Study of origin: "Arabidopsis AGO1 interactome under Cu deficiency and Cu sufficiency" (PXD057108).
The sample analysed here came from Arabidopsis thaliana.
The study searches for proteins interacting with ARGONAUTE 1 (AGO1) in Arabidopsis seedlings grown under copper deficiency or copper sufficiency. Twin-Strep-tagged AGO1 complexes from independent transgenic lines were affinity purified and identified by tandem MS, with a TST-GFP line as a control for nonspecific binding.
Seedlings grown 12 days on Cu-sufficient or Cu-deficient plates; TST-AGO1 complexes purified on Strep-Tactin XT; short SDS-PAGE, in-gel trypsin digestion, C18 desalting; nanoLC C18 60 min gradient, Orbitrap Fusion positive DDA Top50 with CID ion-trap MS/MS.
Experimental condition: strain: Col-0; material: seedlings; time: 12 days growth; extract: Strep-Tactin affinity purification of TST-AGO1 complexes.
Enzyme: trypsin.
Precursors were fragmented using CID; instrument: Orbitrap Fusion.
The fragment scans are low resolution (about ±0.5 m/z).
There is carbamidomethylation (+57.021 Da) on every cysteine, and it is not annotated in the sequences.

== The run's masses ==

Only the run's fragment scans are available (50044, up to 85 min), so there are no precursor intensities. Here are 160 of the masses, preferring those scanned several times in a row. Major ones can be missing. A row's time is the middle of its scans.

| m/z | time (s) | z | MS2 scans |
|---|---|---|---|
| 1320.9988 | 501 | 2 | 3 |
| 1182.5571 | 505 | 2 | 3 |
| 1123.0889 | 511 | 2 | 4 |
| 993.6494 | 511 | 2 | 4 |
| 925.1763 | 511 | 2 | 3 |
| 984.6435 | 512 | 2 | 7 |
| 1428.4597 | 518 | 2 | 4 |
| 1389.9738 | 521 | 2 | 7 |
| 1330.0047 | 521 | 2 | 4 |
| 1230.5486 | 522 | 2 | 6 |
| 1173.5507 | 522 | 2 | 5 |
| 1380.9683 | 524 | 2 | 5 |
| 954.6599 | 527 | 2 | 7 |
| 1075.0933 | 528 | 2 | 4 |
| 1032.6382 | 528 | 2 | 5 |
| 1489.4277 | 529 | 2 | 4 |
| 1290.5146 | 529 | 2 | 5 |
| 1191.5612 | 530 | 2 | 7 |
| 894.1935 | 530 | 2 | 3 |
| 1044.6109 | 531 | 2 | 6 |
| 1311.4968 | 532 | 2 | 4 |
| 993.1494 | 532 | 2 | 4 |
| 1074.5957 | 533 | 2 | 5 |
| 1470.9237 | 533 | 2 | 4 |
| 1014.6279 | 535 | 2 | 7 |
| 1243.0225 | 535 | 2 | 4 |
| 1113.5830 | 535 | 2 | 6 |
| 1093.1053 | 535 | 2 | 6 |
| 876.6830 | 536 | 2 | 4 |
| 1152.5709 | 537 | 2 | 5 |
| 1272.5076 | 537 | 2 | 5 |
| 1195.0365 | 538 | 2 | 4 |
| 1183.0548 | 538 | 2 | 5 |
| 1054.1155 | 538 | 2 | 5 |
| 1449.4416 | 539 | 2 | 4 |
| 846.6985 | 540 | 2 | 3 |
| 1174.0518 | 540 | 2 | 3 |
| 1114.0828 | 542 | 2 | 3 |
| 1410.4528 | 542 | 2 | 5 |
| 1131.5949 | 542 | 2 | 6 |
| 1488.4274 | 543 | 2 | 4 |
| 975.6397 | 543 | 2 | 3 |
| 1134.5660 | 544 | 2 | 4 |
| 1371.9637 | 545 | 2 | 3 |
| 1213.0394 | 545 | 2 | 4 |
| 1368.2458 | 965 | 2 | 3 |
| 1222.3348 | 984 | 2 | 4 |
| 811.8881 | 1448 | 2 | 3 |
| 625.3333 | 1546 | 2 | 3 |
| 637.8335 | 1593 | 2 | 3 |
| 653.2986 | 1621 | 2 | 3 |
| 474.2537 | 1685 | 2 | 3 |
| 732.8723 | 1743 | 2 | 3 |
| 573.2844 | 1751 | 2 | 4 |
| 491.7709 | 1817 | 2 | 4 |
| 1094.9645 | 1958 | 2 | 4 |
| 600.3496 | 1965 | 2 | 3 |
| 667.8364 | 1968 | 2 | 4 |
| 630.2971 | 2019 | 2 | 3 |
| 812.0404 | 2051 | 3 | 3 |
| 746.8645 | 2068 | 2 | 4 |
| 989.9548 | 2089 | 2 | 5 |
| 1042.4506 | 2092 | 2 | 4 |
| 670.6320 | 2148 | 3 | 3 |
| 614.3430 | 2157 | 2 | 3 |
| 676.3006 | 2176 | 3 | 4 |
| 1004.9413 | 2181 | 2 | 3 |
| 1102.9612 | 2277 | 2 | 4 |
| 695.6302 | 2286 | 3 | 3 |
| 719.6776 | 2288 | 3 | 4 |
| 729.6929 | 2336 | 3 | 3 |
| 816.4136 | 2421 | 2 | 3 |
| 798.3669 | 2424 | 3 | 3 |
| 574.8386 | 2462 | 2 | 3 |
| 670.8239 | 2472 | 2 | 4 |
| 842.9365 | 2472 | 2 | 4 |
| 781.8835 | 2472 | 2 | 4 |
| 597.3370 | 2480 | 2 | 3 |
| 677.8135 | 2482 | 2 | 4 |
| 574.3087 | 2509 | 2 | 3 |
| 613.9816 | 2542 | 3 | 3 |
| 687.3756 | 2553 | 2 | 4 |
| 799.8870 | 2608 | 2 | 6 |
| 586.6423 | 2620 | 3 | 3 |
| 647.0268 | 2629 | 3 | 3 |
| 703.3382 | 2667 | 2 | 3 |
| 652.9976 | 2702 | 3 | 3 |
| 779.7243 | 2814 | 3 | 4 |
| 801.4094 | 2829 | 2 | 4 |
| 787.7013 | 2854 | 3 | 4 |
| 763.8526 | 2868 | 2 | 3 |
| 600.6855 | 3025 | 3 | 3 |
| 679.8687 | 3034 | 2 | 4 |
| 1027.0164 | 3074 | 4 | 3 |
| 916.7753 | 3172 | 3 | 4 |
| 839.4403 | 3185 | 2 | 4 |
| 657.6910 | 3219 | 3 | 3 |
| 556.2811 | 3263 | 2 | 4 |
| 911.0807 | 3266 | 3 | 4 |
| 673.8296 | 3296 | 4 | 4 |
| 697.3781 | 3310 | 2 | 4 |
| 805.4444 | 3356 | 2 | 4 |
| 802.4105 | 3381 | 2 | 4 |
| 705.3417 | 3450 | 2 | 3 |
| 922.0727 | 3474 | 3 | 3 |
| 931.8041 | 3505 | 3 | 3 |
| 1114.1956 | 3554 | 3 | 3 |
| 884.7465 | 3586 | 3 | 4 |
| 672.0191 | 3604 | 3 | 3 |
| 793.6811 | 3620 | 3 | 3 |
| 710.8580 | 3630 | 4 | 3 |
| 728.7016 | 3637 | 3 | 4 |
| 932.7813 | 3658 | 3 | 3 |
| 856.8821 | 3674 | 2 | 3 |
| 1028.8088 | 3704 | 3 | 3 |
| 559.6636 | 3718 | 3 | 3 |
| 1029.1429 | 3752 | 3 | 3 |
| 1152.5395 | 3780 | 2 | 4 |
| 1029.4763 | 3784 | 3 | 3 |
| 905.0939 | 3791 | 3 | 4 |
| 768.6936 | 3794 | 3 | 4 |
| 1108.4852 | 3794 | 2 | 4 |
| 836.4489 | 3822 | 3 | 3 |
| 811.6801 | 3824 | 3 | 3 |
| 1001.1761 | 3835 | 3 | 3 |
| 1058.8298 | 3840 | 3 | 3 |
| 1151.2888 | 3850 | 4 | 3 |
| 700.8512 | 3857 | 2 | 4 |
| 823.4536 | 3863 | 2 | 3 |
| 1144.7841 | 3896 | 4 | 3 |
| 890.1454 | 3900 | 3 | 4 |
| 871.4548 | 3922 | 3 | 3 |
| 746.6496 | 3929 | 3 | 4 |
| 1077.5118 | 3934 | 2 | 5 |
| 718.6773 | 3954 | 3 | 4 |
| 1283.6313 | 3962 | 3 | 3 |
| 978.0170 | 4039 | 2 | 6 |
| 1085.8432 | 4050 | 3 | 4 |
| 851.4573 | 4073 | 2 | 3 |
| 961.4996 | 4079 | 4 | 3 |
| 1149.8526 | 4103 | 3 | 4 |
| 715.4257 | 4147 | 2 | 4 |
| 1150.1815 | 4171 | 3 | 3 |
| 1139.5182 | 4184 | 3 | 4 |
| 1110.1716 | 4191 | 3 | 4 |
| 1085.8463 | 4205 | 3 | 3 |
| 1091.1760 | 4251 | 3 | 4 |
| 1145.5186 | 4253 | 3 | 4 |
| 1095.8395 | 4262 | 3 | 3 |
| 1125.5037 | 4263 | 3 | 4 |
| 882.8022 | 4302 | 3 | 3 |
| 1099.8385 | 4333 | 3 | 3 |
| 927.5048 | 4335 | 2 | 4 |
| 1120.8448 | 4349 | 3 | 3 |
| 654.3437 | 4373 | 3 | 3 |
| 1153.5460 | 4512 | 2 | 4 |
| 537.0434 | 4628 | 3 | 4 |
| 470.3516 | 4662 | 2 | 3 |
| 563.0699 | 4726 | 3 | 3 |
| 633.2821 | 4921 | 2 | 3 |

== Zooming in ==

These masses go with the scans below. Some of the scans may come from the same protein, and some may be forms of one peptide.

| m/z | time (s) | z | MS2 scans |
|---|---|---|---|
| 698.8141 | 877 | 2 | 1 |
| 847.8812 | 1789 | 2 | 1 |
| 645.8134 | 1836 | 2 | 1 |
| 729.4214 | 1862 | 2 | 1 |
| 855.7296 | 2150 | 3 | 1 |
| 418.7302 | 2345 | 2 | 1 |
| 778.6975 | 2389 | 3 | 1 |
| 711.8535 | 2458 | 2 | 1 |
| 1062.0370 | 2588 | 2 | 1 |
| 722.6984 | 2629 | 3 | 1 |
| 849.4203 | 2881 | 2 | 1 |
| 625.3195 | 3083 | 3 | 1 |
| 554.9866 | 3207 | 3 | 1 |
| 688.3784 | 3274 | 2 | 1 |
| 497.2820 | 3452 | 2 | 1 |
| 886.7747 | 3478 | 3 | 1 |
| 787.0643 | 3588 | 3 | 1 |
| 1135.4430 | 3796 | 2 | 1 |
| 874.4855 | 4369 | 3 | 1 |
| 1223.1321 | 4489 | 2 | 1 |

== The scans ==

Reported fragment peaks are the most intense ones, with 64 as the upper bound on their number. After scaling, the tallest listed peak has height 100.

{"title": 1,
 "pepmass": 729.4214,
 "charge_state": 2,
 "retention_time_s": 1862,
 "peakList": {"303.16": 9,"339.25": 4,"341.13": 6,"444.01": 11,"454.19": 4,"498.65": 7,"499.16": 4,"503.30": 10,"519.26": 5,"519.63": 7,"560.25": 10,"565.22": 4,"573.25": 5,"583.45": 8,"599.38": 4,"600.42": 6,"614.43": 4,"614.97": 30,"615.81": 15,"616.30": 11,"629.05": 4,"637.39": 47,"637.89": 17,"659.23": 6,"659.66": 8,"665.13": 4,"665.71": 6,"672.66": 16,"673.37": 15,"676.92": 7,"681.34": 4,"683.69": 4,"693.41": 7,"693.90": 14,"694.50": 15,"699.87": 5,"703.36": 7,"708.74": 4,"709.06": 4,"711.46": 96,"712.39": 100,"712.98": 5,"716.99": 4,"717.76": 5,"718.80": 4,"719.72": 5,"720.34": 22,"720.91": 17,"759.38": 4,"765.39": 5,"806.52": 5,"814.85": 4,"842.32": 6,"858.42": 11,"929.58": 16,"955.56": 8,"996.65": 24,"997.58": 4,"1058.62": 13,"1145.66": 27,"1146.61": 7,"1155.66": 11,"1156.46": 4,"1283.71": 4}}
Sequence: IAKSEAELLAEKR - very high
From: Malate dehydrogenase [NADP], chloroplastic (At5g58330, Q8H1E2)
Fragment annotation:
y2 303.16
y4 503.30
y5-NH3 599.38
b6 600.42
y5 616.30
y11^2 637.39
y12^2 673.37
b7-H2O or y6-H2O 711.46
b7-NH3 712.39
precursor-H2O^2 720.34
y7 858.42
y8 929.58
b9 955.56
y9 1058.62
y10 1145.66
y10 13C 1146.61
b11 1155.66
b11 13C 1156.46
b12 1283.71

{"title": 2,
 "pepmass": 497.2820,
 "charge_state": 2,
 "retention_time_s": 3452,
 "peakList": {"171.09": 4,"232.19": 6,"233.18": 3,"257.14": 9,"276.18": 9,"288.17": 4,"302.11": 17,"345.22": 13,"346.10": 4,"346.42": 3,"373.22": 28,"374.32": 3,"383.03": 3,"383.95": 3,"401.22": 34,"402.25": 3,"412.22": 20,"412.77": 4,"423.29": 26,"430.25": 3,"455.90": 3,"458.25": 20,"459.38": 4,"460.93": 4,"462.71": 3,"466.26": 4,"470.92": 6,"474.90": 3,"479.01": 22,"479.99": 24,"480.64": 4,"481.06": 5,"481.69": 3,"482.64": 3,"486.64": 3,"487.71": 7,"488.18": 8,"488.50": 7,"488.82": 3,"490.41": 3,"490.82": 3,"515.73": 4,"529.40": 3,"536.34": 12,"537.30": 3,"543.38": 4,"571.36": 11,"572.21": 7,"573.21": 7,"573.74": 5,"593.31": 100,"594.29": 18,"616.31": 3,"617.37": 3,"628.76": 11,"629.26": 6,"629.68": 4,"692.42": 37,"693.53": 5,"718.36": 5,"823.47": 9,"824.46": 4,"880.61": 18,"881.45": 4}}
Sequence: IGMVGLFTR - very high
From: Mitochondrial phosphate carrier protein 3, mitochondrial (MPT3, Q9FMU6)
Fragment annotation:
b2 171.09
y2 276.18
b3 302.11
a4 373.22
b4 401.22
b4 13C 402.25
y7^2 412.22
y3 423.29
a5 430.25
b5 458.25
b5 13C 459.38
precursor-H2O^2 488.18
y4 536.34
y4 13C 537.30
a6 543.38
b6 571.36
y5 593.31
y5 13C 594.29
y6 692.42
y6 13C 693.53
b7 718.36
y7 823.47
y7 13C 824.46
y8 880.61
y8 13C 881.45

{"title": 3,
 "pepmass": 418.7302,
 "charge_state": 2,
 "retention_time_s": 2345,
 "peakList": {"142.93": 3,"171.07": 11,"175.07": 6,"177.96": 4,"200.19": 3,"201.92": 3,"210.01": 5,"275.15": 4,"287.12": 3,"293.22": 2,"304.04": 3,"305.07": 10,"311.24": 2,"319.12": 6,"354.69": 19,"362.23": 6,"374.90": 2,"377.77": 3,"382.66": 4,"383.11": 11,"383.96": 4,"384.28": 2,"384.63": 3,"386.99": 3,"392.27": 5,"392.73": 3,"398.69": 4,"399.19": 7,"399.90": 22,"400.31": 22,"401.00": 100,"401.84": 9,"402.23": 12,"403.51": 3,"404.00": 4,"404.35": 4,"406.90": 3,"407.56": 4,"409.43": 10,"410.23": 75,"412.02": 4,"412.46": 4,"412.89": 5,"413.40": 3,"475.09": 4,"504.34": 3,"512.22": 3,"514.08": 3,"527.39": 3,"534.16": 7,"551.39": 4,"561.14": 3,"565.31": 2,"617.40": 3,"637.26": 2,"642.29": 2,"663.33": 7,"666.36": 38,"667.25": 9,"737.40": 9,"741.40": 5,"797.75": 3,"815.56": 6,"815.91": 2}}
Sequence: VADFGLSK - very low; else VADFGISK - very low
The sequence fits with Ile and with Leu.
From: Probable receptor-like protein kinase At4g39110 (At4g39110, Q9T020) (or a close relative), if the peptide is right
Fragment annotation for the leading candidate:
b2 171.07
y4 404.35
y5 551.39
y6 666.36
y6 13C 667.25
y7 737.40

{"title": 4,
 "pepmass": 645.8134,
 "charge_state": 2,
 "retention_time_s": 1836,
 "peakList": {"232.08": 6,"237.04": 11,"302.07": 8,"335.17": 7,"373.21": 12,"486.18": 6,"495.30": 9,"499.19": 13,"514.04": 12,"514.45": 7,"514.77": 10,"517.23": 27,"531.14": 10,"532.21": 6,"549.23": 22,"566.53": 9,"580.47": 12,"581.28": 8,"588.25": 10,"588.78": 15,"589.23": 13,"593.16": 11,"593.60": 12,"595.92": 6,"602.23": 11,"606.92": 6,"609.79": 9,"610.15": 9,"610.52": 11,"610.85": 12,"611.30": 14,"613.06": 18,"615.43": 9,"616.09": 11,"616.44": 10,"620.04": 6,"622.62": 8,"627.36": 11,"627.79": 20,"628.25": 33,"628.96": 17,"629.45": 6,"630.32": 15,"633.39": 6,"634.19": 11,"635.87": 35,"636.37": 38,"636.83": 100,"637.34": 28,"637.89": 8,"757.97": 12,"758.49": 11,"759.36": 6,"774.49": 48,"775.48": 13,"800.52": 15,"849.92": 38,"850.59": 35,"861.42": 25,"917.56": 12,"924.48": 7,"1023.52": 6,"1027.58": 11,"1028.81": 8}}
Sequence: DGEQSPGATLTSK - very high
From: 2-isopropylmalate synthase 1, chloroplastic (IPMS1, Q9LPR4) (or a close relative)
Fragment annotation:
b3 302.07
y3 335.17
y10^2 495.30
b5-H2O 499.19
b5 517.23
y5 549.23
y12^2 588.25
precursor-H2O^2 636.83
y8 774.49
y8 13C 775.48
y9 861.42

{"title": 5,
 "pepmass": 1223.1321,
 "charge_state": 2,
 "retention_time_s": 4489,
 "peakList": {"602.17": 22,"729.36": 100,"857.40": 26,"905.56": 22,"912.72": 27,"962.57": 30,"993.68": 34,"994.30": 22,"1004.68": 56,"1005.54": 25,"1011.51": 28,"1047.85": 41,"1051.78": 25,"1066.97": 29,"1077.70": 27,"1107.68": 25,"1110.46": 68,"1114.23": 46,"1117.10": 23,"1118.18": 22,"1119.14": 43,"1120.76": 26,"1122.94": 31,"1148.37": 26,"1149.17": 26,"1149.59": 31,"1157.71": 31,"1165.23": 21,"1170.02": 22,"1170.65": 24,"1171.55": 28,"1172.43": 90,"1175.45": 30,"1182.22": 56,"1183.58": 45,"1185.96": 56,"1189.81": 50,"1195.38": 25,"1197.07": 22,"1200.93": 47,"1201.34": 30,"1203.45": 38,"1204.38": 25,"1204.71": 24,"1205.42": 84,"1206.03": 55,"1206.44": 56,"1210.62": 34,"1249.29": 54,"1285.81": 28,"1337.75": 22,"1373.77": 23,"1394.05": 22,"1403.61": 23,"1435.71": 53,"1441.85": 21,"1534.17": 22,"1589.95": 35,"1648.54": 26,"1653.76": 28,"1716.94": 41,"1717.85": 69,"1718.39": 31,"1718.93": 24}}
Sequence: VTDADIIALVSDEVFQPEAVWK - low; else VTDADLIALVSDEVFQPEAVWK - low
The sequence fits with Ile and with Leu.
From: 2-isopropylmalate synthase 1, chloroplastic (IPMS1, Q9LPR4) (or a close relative)
Fragment annotation for the leading candidate:
y6 729.36
y7 857.40
b9 912.72
b10-H2O 993.68
y8 1004.68
y8 13C 1005.54
b10 1011.51
y20^2 1122.94
b14 1441.85
b16 1716.94
y15 1717.85

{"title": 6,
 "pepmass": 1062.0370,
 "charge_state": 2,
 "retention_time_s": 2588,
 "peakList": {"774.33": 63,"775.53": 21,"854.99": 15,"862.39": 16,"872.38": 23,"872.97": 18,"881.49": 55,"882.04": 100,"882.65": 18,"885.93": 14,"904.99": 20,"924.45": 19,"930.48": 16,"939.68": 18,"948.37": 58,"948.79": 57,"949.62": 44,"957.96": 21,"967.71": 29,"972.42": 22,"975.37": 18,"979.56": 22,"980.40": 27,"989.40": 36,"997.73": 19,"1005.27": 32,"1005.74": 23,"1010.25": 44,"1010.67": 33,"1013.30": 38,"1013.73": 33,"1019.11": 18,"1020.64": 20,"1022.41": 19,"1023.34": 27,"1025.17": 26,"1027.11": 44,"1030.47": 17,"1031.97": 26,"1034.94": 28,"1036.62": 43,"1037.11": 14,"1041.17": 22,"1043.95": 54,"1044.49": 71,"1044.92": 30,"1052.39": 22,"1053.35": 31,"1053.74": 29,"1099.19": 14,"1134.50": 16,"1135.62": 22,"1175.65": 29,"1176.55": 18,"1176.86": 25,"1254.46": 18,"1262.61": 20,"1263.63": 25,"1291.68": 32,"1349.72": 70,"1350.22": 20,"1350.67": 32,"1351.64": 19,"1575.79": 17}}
Compared with scan 4, the neutral mass is about 832.45 Da heavier. Recurring here: scan 4's y8. Moved by the same mass: that scan's b3 to 1134.50 (b10 here), b5 to 1349.72 (b12 here).
Sequence: VFDTTLRDGEQSPGATLTSK - high
From: 2-isopropylmalate synthase 1, chloroplastic (IPMS1, Q9LPR4)
Fragment annotation:
y8 774.33
y8 13C 775.53
y17^2 881.49
b8 948.37
y10-NH3 972.42
y10 989.40
b9 1005.27
precursor-H2O^2 1053.35
b10 1134.50
y12 1175.65
y12 13C 1176.55
b11 1262.61
b12 1349.72

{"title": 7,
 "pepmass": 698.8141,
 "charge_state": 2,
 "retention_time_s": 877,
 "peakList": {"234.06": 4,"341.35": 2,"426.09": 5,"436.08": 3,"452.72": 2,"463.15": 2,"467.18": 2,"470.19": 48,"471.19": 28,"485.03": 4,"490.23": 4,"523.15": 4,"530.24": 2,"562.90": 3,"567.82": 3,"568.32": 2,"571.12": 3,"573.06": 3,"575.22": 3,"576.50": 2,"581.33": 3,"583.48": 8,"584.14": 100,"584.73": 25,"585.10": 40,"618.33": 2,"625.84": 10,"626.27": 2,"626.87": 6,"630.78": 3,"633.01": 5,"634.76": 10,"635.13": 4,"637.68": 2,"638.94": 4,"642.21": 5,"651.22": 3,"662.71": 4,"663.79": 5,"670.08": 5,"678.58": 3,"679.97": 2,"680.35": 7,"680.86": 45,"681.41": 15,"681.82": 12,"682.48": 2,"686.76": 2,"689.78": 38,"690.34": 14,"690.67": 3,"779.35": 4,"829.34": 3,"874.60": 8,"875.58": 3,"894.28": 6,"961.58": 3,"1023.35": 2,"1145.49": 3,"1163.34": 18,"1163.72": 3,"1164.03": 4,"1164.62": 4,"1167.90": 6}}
Sequence: GATSGEDKQSSDSK - very high
From: Oligouridylate-binding protein 1B (UBP1B, Q9LQI9)
Fragment annotation:
y2 234.06
y4 436.08
y5 523.15
y11^2 584.14
b7 618.33
b13^2 or y12-H2O^2 625.84
y12^2 634.76
y6 651.22
precursor-H2O^2 689.78
y7 779.35
b9 874.60
b9 13C 875.58
b10 961.58
y9 1023.35
b12-H2O 1145.49
b12 1163.34

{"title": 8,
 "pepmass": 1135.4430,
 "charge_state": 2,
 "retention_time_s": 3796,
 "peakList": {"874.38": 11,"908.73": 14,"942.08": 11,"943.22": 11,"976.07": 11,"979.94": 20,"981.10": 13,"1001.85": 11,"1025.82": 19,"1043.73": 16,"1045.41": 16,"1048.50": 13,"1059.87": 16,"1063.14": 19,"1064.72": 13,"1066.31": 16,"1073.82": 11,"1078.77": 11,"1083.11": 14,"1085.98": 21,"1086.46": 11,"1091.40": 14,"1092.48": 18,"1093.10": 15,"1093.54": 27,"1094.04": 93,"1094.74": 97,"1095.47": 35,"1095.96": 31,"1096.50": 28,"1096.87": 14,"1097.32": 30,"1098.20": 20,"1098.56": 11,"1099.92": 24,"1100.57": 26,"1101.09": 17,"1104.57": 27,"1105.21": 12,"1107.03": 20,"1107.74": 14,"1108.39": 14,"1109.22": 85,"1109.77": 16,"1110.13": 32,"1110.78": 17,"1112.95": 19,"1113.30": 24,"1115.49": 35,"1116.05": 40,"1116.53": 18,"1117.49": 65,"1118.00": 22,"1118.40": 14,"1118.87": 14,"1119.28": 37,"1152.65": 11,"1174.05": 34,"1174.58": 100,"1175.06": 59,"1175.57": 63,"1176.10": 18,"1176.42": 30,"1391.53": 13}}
Sequence: unknown

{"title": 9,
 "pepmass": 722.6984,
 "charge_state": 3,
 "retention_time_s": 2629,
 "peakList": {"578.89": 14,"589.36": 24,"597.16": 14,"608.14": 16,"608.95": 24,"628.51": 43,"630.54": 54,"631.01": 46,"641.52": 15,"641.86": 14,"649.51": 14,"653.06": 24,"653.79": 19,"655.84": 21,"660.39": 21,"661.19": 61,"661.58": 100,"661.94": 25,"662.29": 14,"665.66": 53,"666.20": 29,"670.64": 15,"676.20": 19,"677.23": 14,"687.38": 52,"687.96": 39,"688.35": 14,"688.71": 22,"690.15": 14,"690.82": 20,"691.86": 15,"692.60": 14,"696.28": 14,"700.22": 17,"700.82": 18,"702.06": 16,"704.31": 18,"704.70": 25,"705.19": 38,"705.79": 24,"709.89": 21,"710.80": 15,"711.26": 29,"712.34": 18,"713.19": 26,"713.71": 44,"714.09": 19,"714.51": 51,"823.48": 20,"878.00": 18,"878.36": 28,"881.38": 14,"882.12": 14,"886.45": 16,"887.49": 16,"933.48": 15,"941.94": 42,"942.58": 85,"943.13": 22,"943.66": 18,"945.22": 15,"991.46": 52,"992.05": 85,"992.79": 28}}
Sequence: AIVGANAFAHESGIHQDGMLK - low
From: 2-isopropylmalate synthase 1, chloroplastic (IPMS1, Q9LPR4) (or a close relative), if the peptide is right
Fragment annotation:
y18^3 628.51
y16^2 878.00
y18^2 941.94
y19^2 991.46

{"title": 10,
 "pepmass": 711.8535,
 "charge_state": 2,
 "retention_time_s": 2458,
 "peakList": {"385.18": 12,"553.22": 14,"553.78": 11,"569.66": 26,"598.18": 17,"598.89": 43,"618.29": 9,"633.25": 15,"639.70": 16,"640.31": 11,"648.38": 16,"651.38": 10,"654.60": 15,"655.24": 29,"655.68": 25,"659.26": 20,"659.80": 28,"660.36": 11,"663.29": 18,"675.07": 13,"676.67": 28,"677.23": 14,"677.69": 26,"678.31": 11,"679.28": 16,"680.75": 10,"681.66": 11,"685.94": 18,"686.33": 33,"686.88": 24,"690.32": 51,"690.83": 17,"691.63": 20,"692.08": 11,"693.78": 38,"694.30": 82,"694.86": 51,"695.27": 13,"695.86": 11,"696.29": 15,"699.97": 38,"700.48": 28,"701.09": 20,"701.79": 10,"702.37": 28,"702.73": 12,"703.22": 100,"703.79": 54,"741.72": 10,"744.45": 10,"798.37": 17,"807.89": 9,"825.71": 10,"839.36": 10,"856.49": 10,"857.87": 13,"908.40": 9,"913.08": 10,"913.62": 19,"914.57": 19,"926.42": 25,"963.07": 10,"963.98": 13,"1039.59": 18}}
Sequence: unidentified

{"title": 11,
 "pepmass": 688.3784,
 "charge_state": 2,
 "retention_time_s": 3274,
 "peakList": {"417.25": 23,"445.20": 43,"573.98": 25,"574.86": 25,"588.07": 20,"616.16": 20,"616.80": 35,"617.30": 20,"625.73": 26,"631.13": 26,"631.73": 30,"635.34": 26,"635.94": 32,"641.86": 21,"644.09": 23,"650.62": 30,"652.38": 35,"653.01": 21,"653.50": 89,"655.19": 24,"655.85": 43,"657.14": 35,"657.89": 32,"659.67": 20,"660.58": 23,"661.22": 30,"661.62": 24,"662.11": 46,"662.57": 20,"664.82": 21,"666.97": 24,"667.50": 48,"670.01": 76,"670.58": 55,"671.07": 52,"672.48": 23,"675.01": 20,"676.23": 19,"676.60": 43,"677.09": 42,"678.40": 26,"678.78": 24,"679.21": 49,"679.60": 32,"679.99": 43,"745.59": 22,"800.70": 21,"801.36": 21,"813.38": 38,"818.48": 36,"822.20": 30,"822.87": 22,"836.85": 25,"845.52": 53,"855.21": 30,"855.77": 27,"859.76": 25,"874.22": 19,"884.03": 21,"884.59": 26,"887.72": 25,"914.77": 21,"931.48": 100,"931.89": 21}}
Sequence: [Gln->pyro-Glu]-QYAVLDEKVLSK - high
From: Reticulon-like protein B1 (RTNLB1, Q9SUR3)
Fragment annotation:
a4 417.25
b4 445.20
precursor-H2O^2 679.21
y7 818.48
y8 931.48

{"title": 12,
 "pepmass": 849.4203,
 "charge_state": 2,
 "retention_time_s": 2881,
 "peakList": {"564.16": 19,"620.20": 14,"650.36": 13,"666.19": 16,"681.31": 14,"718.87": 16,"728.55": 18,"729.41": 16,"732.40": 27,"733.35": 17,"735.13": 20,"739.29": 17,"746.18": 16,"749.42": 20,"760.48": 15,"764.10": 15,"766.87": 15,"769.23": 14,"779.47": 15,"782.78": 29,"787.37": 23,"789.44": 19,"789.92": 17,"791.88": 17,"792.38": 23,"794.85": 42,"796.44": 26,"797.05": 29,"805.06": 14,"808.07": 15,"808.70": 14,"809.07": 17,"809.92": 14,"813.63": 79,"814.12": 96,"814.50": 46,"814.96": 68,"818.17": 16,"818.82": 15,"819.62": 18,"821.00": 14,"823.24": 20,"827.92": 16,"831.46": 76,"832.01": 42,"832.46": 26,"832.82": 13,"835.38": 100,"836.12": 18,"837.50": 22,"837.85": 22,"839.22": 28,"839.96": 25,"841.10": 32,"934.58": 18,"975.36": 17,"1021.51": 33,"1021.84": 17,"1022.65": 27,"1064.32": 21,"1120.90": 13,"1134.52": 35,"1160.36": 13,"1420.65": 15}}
Sequence: TGEYLLSVSQDQTTR - high
From: Elongator complex protein 2 (ELP2, F4I1S7)
Fragment annotation:
b5 564.16
y5 620.20
y7 835.38
y8 934.58
y9 1021.51
y10 1134.52

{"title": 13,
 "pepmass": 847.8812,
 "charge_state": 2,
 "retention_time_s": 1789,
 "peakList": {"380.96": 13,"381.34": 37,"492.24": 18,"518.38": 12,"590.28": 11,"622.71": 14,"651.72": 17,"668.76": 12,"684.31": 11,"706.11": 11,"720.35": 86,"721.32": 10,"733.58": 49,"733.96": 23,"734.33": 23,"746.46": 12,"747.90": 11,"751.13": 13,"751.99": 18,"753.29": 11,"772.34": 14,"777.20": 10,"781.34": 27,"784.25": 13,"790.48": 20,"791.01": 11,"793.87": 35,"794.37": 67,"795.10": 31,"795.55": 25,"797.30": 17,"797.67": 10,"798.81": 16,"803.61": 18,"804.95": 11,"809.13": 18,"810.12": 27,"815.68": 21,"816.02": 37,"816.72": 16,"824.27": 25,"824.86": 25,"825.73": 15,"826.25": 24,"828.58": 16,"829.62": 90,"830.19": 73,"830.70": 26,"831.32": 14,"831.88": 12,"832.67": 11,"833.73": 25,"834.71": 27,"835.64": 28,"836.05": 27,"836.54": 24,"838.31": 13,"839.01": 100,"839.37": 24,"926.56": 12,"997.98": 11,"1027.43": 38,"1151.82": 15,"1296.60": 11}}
Sequence: M[Oxidation]VEEYTGMQTQPHK - high
From: 2-isopropylmalate synthase 1, chloroplastic (IPMS1, Q9LPR4) (or a close relative)
Fragment annotation:
y3 381.34
y4-NH3 492.24
y6-H2O 720.35
y6-H2O 13C 721.32
b6-H2O 751.13
b7 826.25
precursor-H2O^2 839.01
y8 926.56
y9 1027.43

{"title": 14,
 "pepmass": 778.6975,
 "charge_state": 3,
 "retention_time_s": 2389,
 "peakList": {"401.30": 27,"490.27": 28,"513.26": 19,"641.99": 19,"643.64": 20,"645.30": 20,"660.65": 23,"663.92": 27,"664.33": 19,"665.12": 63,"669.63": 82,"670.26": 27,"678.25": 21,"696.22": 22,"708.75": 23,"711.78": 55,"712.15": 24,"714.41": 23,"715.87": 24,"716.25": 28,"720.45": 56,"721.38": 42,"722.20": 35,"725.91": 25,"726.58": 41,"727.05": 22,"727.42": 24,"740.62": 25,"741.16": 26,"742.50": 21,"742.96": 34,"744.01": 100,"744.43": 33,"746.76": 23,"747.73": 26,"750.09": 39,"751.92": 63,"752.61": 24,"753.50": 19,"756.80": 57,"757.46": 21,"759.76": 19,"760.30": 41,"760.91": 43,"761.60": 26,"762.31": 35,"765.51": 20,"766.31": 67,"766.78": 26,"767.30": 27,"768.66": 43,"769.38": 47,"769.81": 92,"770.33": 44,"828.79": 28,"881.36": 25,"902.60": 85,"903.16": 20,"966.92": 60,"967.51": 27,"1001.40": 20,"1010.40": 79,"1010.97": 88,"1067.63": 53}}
Sequence: SNLSEFDDVQGHPGFDKQGTR - high
From: 2-oxoglutarate dehydrogenase, mitochondrial (At3g55410, F4IWV2)
Fragment annotation:
b5-H2O 513.26
y17^3 645.30
y12^2 664.33
b6 678.25
y19^3 711.78
b14^2 742.50
y15^2 828.79
y16^2 902.60
y17^2 966.92
b18^2 or y18-H2O^2 1001.40
y18^2 1010.40

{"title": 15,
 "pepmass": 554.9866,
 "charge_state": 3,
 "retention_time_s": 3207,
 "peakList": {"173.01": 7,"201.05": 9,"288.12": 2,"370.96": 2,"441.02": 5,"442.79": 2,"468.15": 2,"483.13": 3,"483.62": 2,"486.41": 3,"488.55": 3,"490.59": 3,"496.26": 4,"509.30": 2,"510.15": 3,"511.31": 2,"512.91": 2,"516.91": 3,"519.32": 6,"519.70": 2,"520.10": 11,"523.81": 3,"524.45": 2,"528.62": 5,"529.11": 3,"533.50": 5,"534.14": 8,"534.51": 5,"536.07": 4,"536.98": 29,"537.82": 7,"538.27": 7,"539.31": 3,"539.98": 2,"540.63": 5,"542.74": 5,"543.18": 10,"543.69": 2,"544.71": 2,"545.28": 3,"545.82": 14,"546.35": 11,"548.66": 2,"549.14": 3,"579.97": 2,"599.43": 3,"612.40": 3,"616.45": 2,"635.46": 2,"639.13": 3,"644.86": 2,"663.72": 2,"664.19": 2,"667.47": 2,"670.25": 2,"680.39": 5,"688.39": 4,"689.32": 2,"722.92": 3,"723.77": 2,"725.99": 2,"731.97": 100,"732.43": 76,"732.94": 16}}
Sequence: SISSGFGILLKEQGVK - high
From: Mitochondrial phosphate carrier protein 3, mitochondrial (MPT3, Q9FMU6)
Fragment annotation:
b2 201.05
b3 288.12
y15-H2O^3 520.10
y10-H2O^2 or y10-NH3^2 534.14
y10^2 or y5-NH3 543.18
y14^2 731.97

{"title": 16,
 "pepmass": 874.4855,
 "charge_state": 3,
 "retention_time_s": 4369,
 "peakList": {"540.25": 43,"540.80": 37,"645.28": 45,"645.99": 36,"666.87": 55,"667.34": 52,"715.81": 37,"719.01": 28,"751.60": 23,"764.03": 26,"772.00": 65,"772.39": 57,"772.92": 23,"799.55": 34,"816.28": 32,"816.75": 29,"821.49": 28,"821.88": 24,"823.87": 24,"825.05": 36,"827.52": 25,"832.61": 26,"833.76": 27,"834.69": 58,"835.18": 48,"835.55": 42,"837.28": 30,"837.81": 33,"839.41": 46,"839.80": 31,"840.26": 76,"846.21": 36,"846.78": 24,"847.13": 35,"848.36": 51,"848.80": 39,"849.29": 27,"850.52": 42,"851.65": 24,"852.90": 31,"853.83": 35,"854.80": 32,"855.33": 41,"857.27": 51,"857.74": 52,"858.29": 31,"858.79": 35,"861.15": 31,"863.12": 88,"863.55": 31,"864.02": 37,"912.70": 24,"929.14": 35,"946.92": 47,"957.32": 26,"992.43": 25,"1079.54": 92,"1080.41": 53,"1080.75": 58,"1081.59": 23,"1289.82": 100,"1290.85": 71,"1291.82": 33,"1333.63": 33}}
Sequence: SAIDKSKIENVFPLPLSNFFQVK - high
From: hypothetical protein (AT9943_LOCUS14298, A0A7G2EWY5)
Fragment annotation:
y11^2 645.28
b12^2 666.87
b13^2 715.81
y12^2 719.01
b14^2 772.00
y21^3 821.88
y16^2 946.92
y9 1079.54
y9 13C 1080.41
y11 1289.82
y11 13C 1290.85

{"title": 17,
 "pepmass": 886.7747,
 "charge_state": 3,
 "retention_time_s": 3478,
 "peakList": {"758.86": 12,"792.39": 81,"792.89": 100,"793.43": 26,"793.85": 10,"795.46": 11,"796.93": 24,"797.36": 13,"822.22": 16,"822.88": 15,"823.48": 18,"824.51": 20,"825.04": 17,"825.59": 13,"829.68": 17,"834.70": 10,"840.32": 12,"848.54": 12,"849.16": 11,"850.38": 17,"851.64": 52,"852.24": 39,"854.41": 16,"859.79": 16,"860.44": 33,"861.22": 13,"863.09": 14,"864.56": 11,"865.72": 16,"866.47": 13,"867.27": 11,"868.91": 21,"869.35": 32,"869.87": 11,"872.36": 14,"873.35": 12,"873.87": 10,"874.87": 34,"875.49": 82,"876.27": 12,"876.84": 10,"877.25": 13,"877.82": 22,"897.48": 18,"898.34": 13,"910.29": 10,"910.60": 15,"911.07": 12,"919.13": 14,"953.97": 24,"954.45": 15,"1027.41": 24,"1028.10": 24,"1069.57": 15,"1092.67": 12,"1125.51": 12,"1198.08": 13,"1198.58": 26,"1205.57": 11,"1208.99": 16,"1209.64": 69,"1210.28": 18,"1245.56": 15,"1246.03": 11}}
Sequence: QIFSEFSGGIRPVDEVGYTGTGDVK - moderate
From: 2-oxoglutarate dehydrogenase, mitochondrial (At3g55410, F4IWV2), if the peptide is right
Fragment annotation:
y15^2 796.93
y8 840.32
y9 897.48
y9 13C 898.34
y19^2 953.97
y11 1125.51

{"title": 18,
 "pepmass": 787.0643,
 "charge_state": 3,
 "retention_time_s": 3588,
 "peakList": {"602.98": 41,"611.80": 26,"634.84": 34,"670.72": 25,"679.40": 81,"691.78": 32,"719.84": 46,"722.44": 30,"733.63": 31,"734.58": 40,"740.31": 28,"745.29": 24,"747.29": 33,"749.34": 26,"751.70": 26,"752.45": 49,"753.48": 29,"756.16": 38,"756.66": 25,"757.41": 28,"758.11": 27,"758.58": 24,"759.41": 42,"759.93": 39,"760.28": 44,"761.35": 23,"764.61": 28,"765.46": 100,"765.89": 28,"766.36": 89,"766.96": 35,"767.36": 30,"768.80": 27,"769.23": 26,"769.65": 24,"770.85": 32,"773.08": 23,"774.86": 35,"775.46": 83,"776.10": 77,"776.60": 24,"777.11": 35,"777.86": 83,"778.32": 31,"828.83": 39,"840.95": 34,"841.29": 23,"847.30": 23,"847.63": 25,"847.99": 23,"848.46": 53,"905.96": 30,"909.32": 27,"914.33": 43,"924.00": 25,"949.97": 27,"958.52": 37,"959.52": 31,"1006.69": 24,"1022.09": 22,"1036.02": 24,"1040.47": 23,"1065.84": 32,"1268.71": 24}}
Sequence: GPGMERADLLDINGQIFAEQGK - high
From: Malate dehydrogenase [NADP], chloroplastic (At5g58330, Q8H1E2)
Fragment annotation:
y11^2 602.98
b12^2 634.84
y6 679.40
b13^2 691.78
b16^2 840.95
b17^2 914.33
b18^2 949.97
b10 1040.47
b12 1268.71

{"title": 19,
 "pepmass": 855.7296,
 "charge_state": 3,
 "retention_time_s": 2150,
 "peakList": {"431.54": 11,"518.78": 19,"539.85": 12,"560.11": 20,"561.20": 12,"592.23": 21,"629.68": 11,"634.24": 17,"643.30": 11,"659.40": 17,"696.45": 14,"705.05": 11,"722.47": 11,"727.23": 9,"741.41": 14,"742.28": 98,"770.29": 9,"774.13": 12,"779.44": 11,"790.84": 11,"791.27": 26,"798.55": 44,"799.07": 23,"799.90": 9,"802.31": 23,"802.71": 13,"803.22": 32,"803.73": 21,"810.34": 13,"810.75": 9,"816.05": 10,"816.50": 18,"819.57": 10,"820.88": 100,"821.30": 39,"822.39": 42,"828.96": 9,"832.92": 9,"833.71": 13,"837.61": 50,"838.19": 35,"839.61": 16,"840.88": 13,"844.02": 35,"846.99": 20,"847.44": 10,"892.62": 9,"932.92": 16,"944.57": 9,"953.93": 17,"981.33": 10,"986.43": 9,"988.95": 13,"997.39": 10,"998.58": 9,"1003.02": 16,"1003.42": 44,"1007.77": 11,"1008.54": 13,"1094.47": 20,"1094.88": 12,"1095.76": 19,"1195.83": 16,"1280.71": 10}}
Sequence: KDMTTEMKISDAM[Oxidation]EM[Oxidation]LEGFGIR - very low; else KDM[Oxidation]TTEMKISDAM[Oxidation]EMLEGFGIR - very low; else KDMTTEM[Oxidation]KISDAM[Oxidation]EMLEGFGIR - very low
Localization is not certain.
From: Transmembrane protein (At1g49150, F4I1N3), if the peptide is right
Fragment annotation for the leading candidate:
b9^2 539.85
y11^2 643.30
y7 791.27
b16^2 944.57
b11 1280.71

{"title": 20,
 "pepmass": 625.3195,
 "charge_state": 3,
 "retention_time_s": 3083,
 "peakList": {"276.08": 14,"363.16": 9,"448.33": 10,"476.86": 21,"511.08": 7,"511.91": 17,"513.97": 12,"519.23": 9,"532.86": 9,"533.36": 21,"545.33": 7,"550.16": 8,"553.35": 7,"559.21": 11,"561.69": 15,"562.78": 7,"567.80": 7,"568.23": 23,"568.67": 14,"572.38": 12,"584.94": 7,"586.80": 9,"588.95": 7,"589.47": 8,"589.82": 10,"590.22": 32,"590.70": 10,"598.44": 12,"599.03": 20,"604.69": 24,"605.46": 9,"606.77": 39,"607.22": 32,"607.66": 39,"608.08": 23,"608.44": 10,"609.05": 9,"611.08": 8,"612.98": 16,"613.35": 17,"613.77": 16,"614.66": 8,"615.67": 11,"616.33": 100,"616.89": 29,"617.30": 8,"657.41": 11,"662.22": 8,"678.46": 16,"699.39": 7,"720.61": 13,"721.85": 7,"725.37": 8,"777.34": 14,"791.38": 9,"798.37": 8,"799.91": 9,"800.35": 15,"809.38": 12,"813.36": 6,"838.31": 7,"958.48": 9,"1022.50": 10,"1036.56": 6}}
Sequence: CRGDHVLGGLFTGIDTR - very high
From: 2-isopropylmalate synthase 1, chloroplastic (IPMS1, Q9LPR4) (or a close relative)
Fragment annotation:
y2 276.08
b6^2 363.16
b8^2 448.33
b9^2 476.86
y10^2 519.23
b10^2 533.36
b11^2 606.77
b12^2 657.41
y6 662.22
b6 725.37
b15^2 800.35
y7 809.38
b7 838.31
y10 1036.56

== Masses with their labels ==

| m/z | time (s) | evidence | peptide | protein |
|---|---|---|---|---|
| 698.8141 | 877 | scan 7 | GATSGEDKQSSDSK | UBP1B |
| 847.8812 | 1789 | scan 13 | M[Oxidation]VEEYTGMQTQPHK | IPMS1 (or a close relative) |
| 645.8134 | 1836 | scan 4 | DGEQSPGATLTSK | IPMS1 (or a close relative) |
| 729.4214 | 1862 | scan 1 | IAKSEAELLAEKR | At5g58330 |
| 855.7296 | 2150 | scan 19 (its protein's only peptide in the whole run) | KDMTTEMKISDAM[Oxidation]EM[Oxidation]LEGFGIR (only a guess) | Transmembrane protein (F4I1N3), if the peptide is right (rests on one peptide) |
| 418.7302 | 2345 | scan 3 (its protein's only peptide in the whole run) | VADFGLSK (only a guess) | At4g39110 (or a close relative), if the peptide is right (rests on one peptide) |
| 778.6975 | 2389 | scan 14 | SNLSEFDDVQGHPGFDKQGTR | 2-oxoglutarate dehydrogenase, mitochondrial (F4IWV2) |
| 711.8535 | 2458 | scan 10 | unknown | - |
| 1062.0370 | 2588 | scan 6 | VFDTTLRDGEQSPGATLTSK | IPMS1 |
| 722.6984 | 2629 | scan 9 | AIVGANAFAHESGIHQDGMLK (uncertain) | IPMS1 (or a close relative), if the peptide is right |
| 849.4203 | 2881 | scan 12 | TGEYLLSVSQDQTTR | ELP2 |
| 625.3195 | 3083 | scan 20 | CRGDHVLGGLFTGIDTR | IPMS1 (or a close relative) |
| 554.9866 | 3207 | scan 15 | SISSGFGILLKEQGVK | MPT3 |
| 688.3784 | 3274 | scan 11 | [Gln->pyro-Glu]-QYAVLDEKVLSK | RTNLB1 |
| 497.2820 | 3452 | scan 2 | IGMVGLFTR | MPT3 |
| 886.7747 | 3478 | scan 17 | QIFSEFSGGIRPVDEVGYTGTGDVK (uncertain) | 2-oxoglutarate dehydrogenase, mitochondrial (F4IWV2), if the peptide is right |
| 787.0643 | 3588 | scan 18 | GPGMERADLLDINGQIFAEQGK | At5g58330 |
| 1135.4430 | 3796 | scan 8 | unknown | - |
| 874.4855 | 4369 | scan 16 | SAIDKSKIENVFPLPLSNFFQVK | hypothetical protein (A0A7G2EWY5) |
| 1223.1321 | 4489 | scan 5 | VTDADIIALVSDEVFQPEAVWK (I or L uncertain) | IPMS1 (or a close relative) |

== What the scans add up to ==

- Scans 1 and 18: 2 peptides of Malate dehydrogenase [NADP], chloroplastic (At5g58330, Q8H1E2). These scans cover residues 188-209 and 405-417 of its 443 residues.
- Scans 2 and 15: 2 peptides of Mitochondrial phosphate carrier protein 3, mitochondrial (MPT3, Q9FMU6). These scans cover residues 115-130 and 319-327 of its 375 residues.
- Scans 4, 5, 6, 13 and 20: 5 peptides of 2-isopropylmalate synthase 1, chloroplastic (IPMS1, Q9LPR4). These scans cover residues 91-110, 343-359, 367-380 and 468-489 of its 631 residues. 4 of the peptides could also come from a close relative. Scan 9 may belong here too.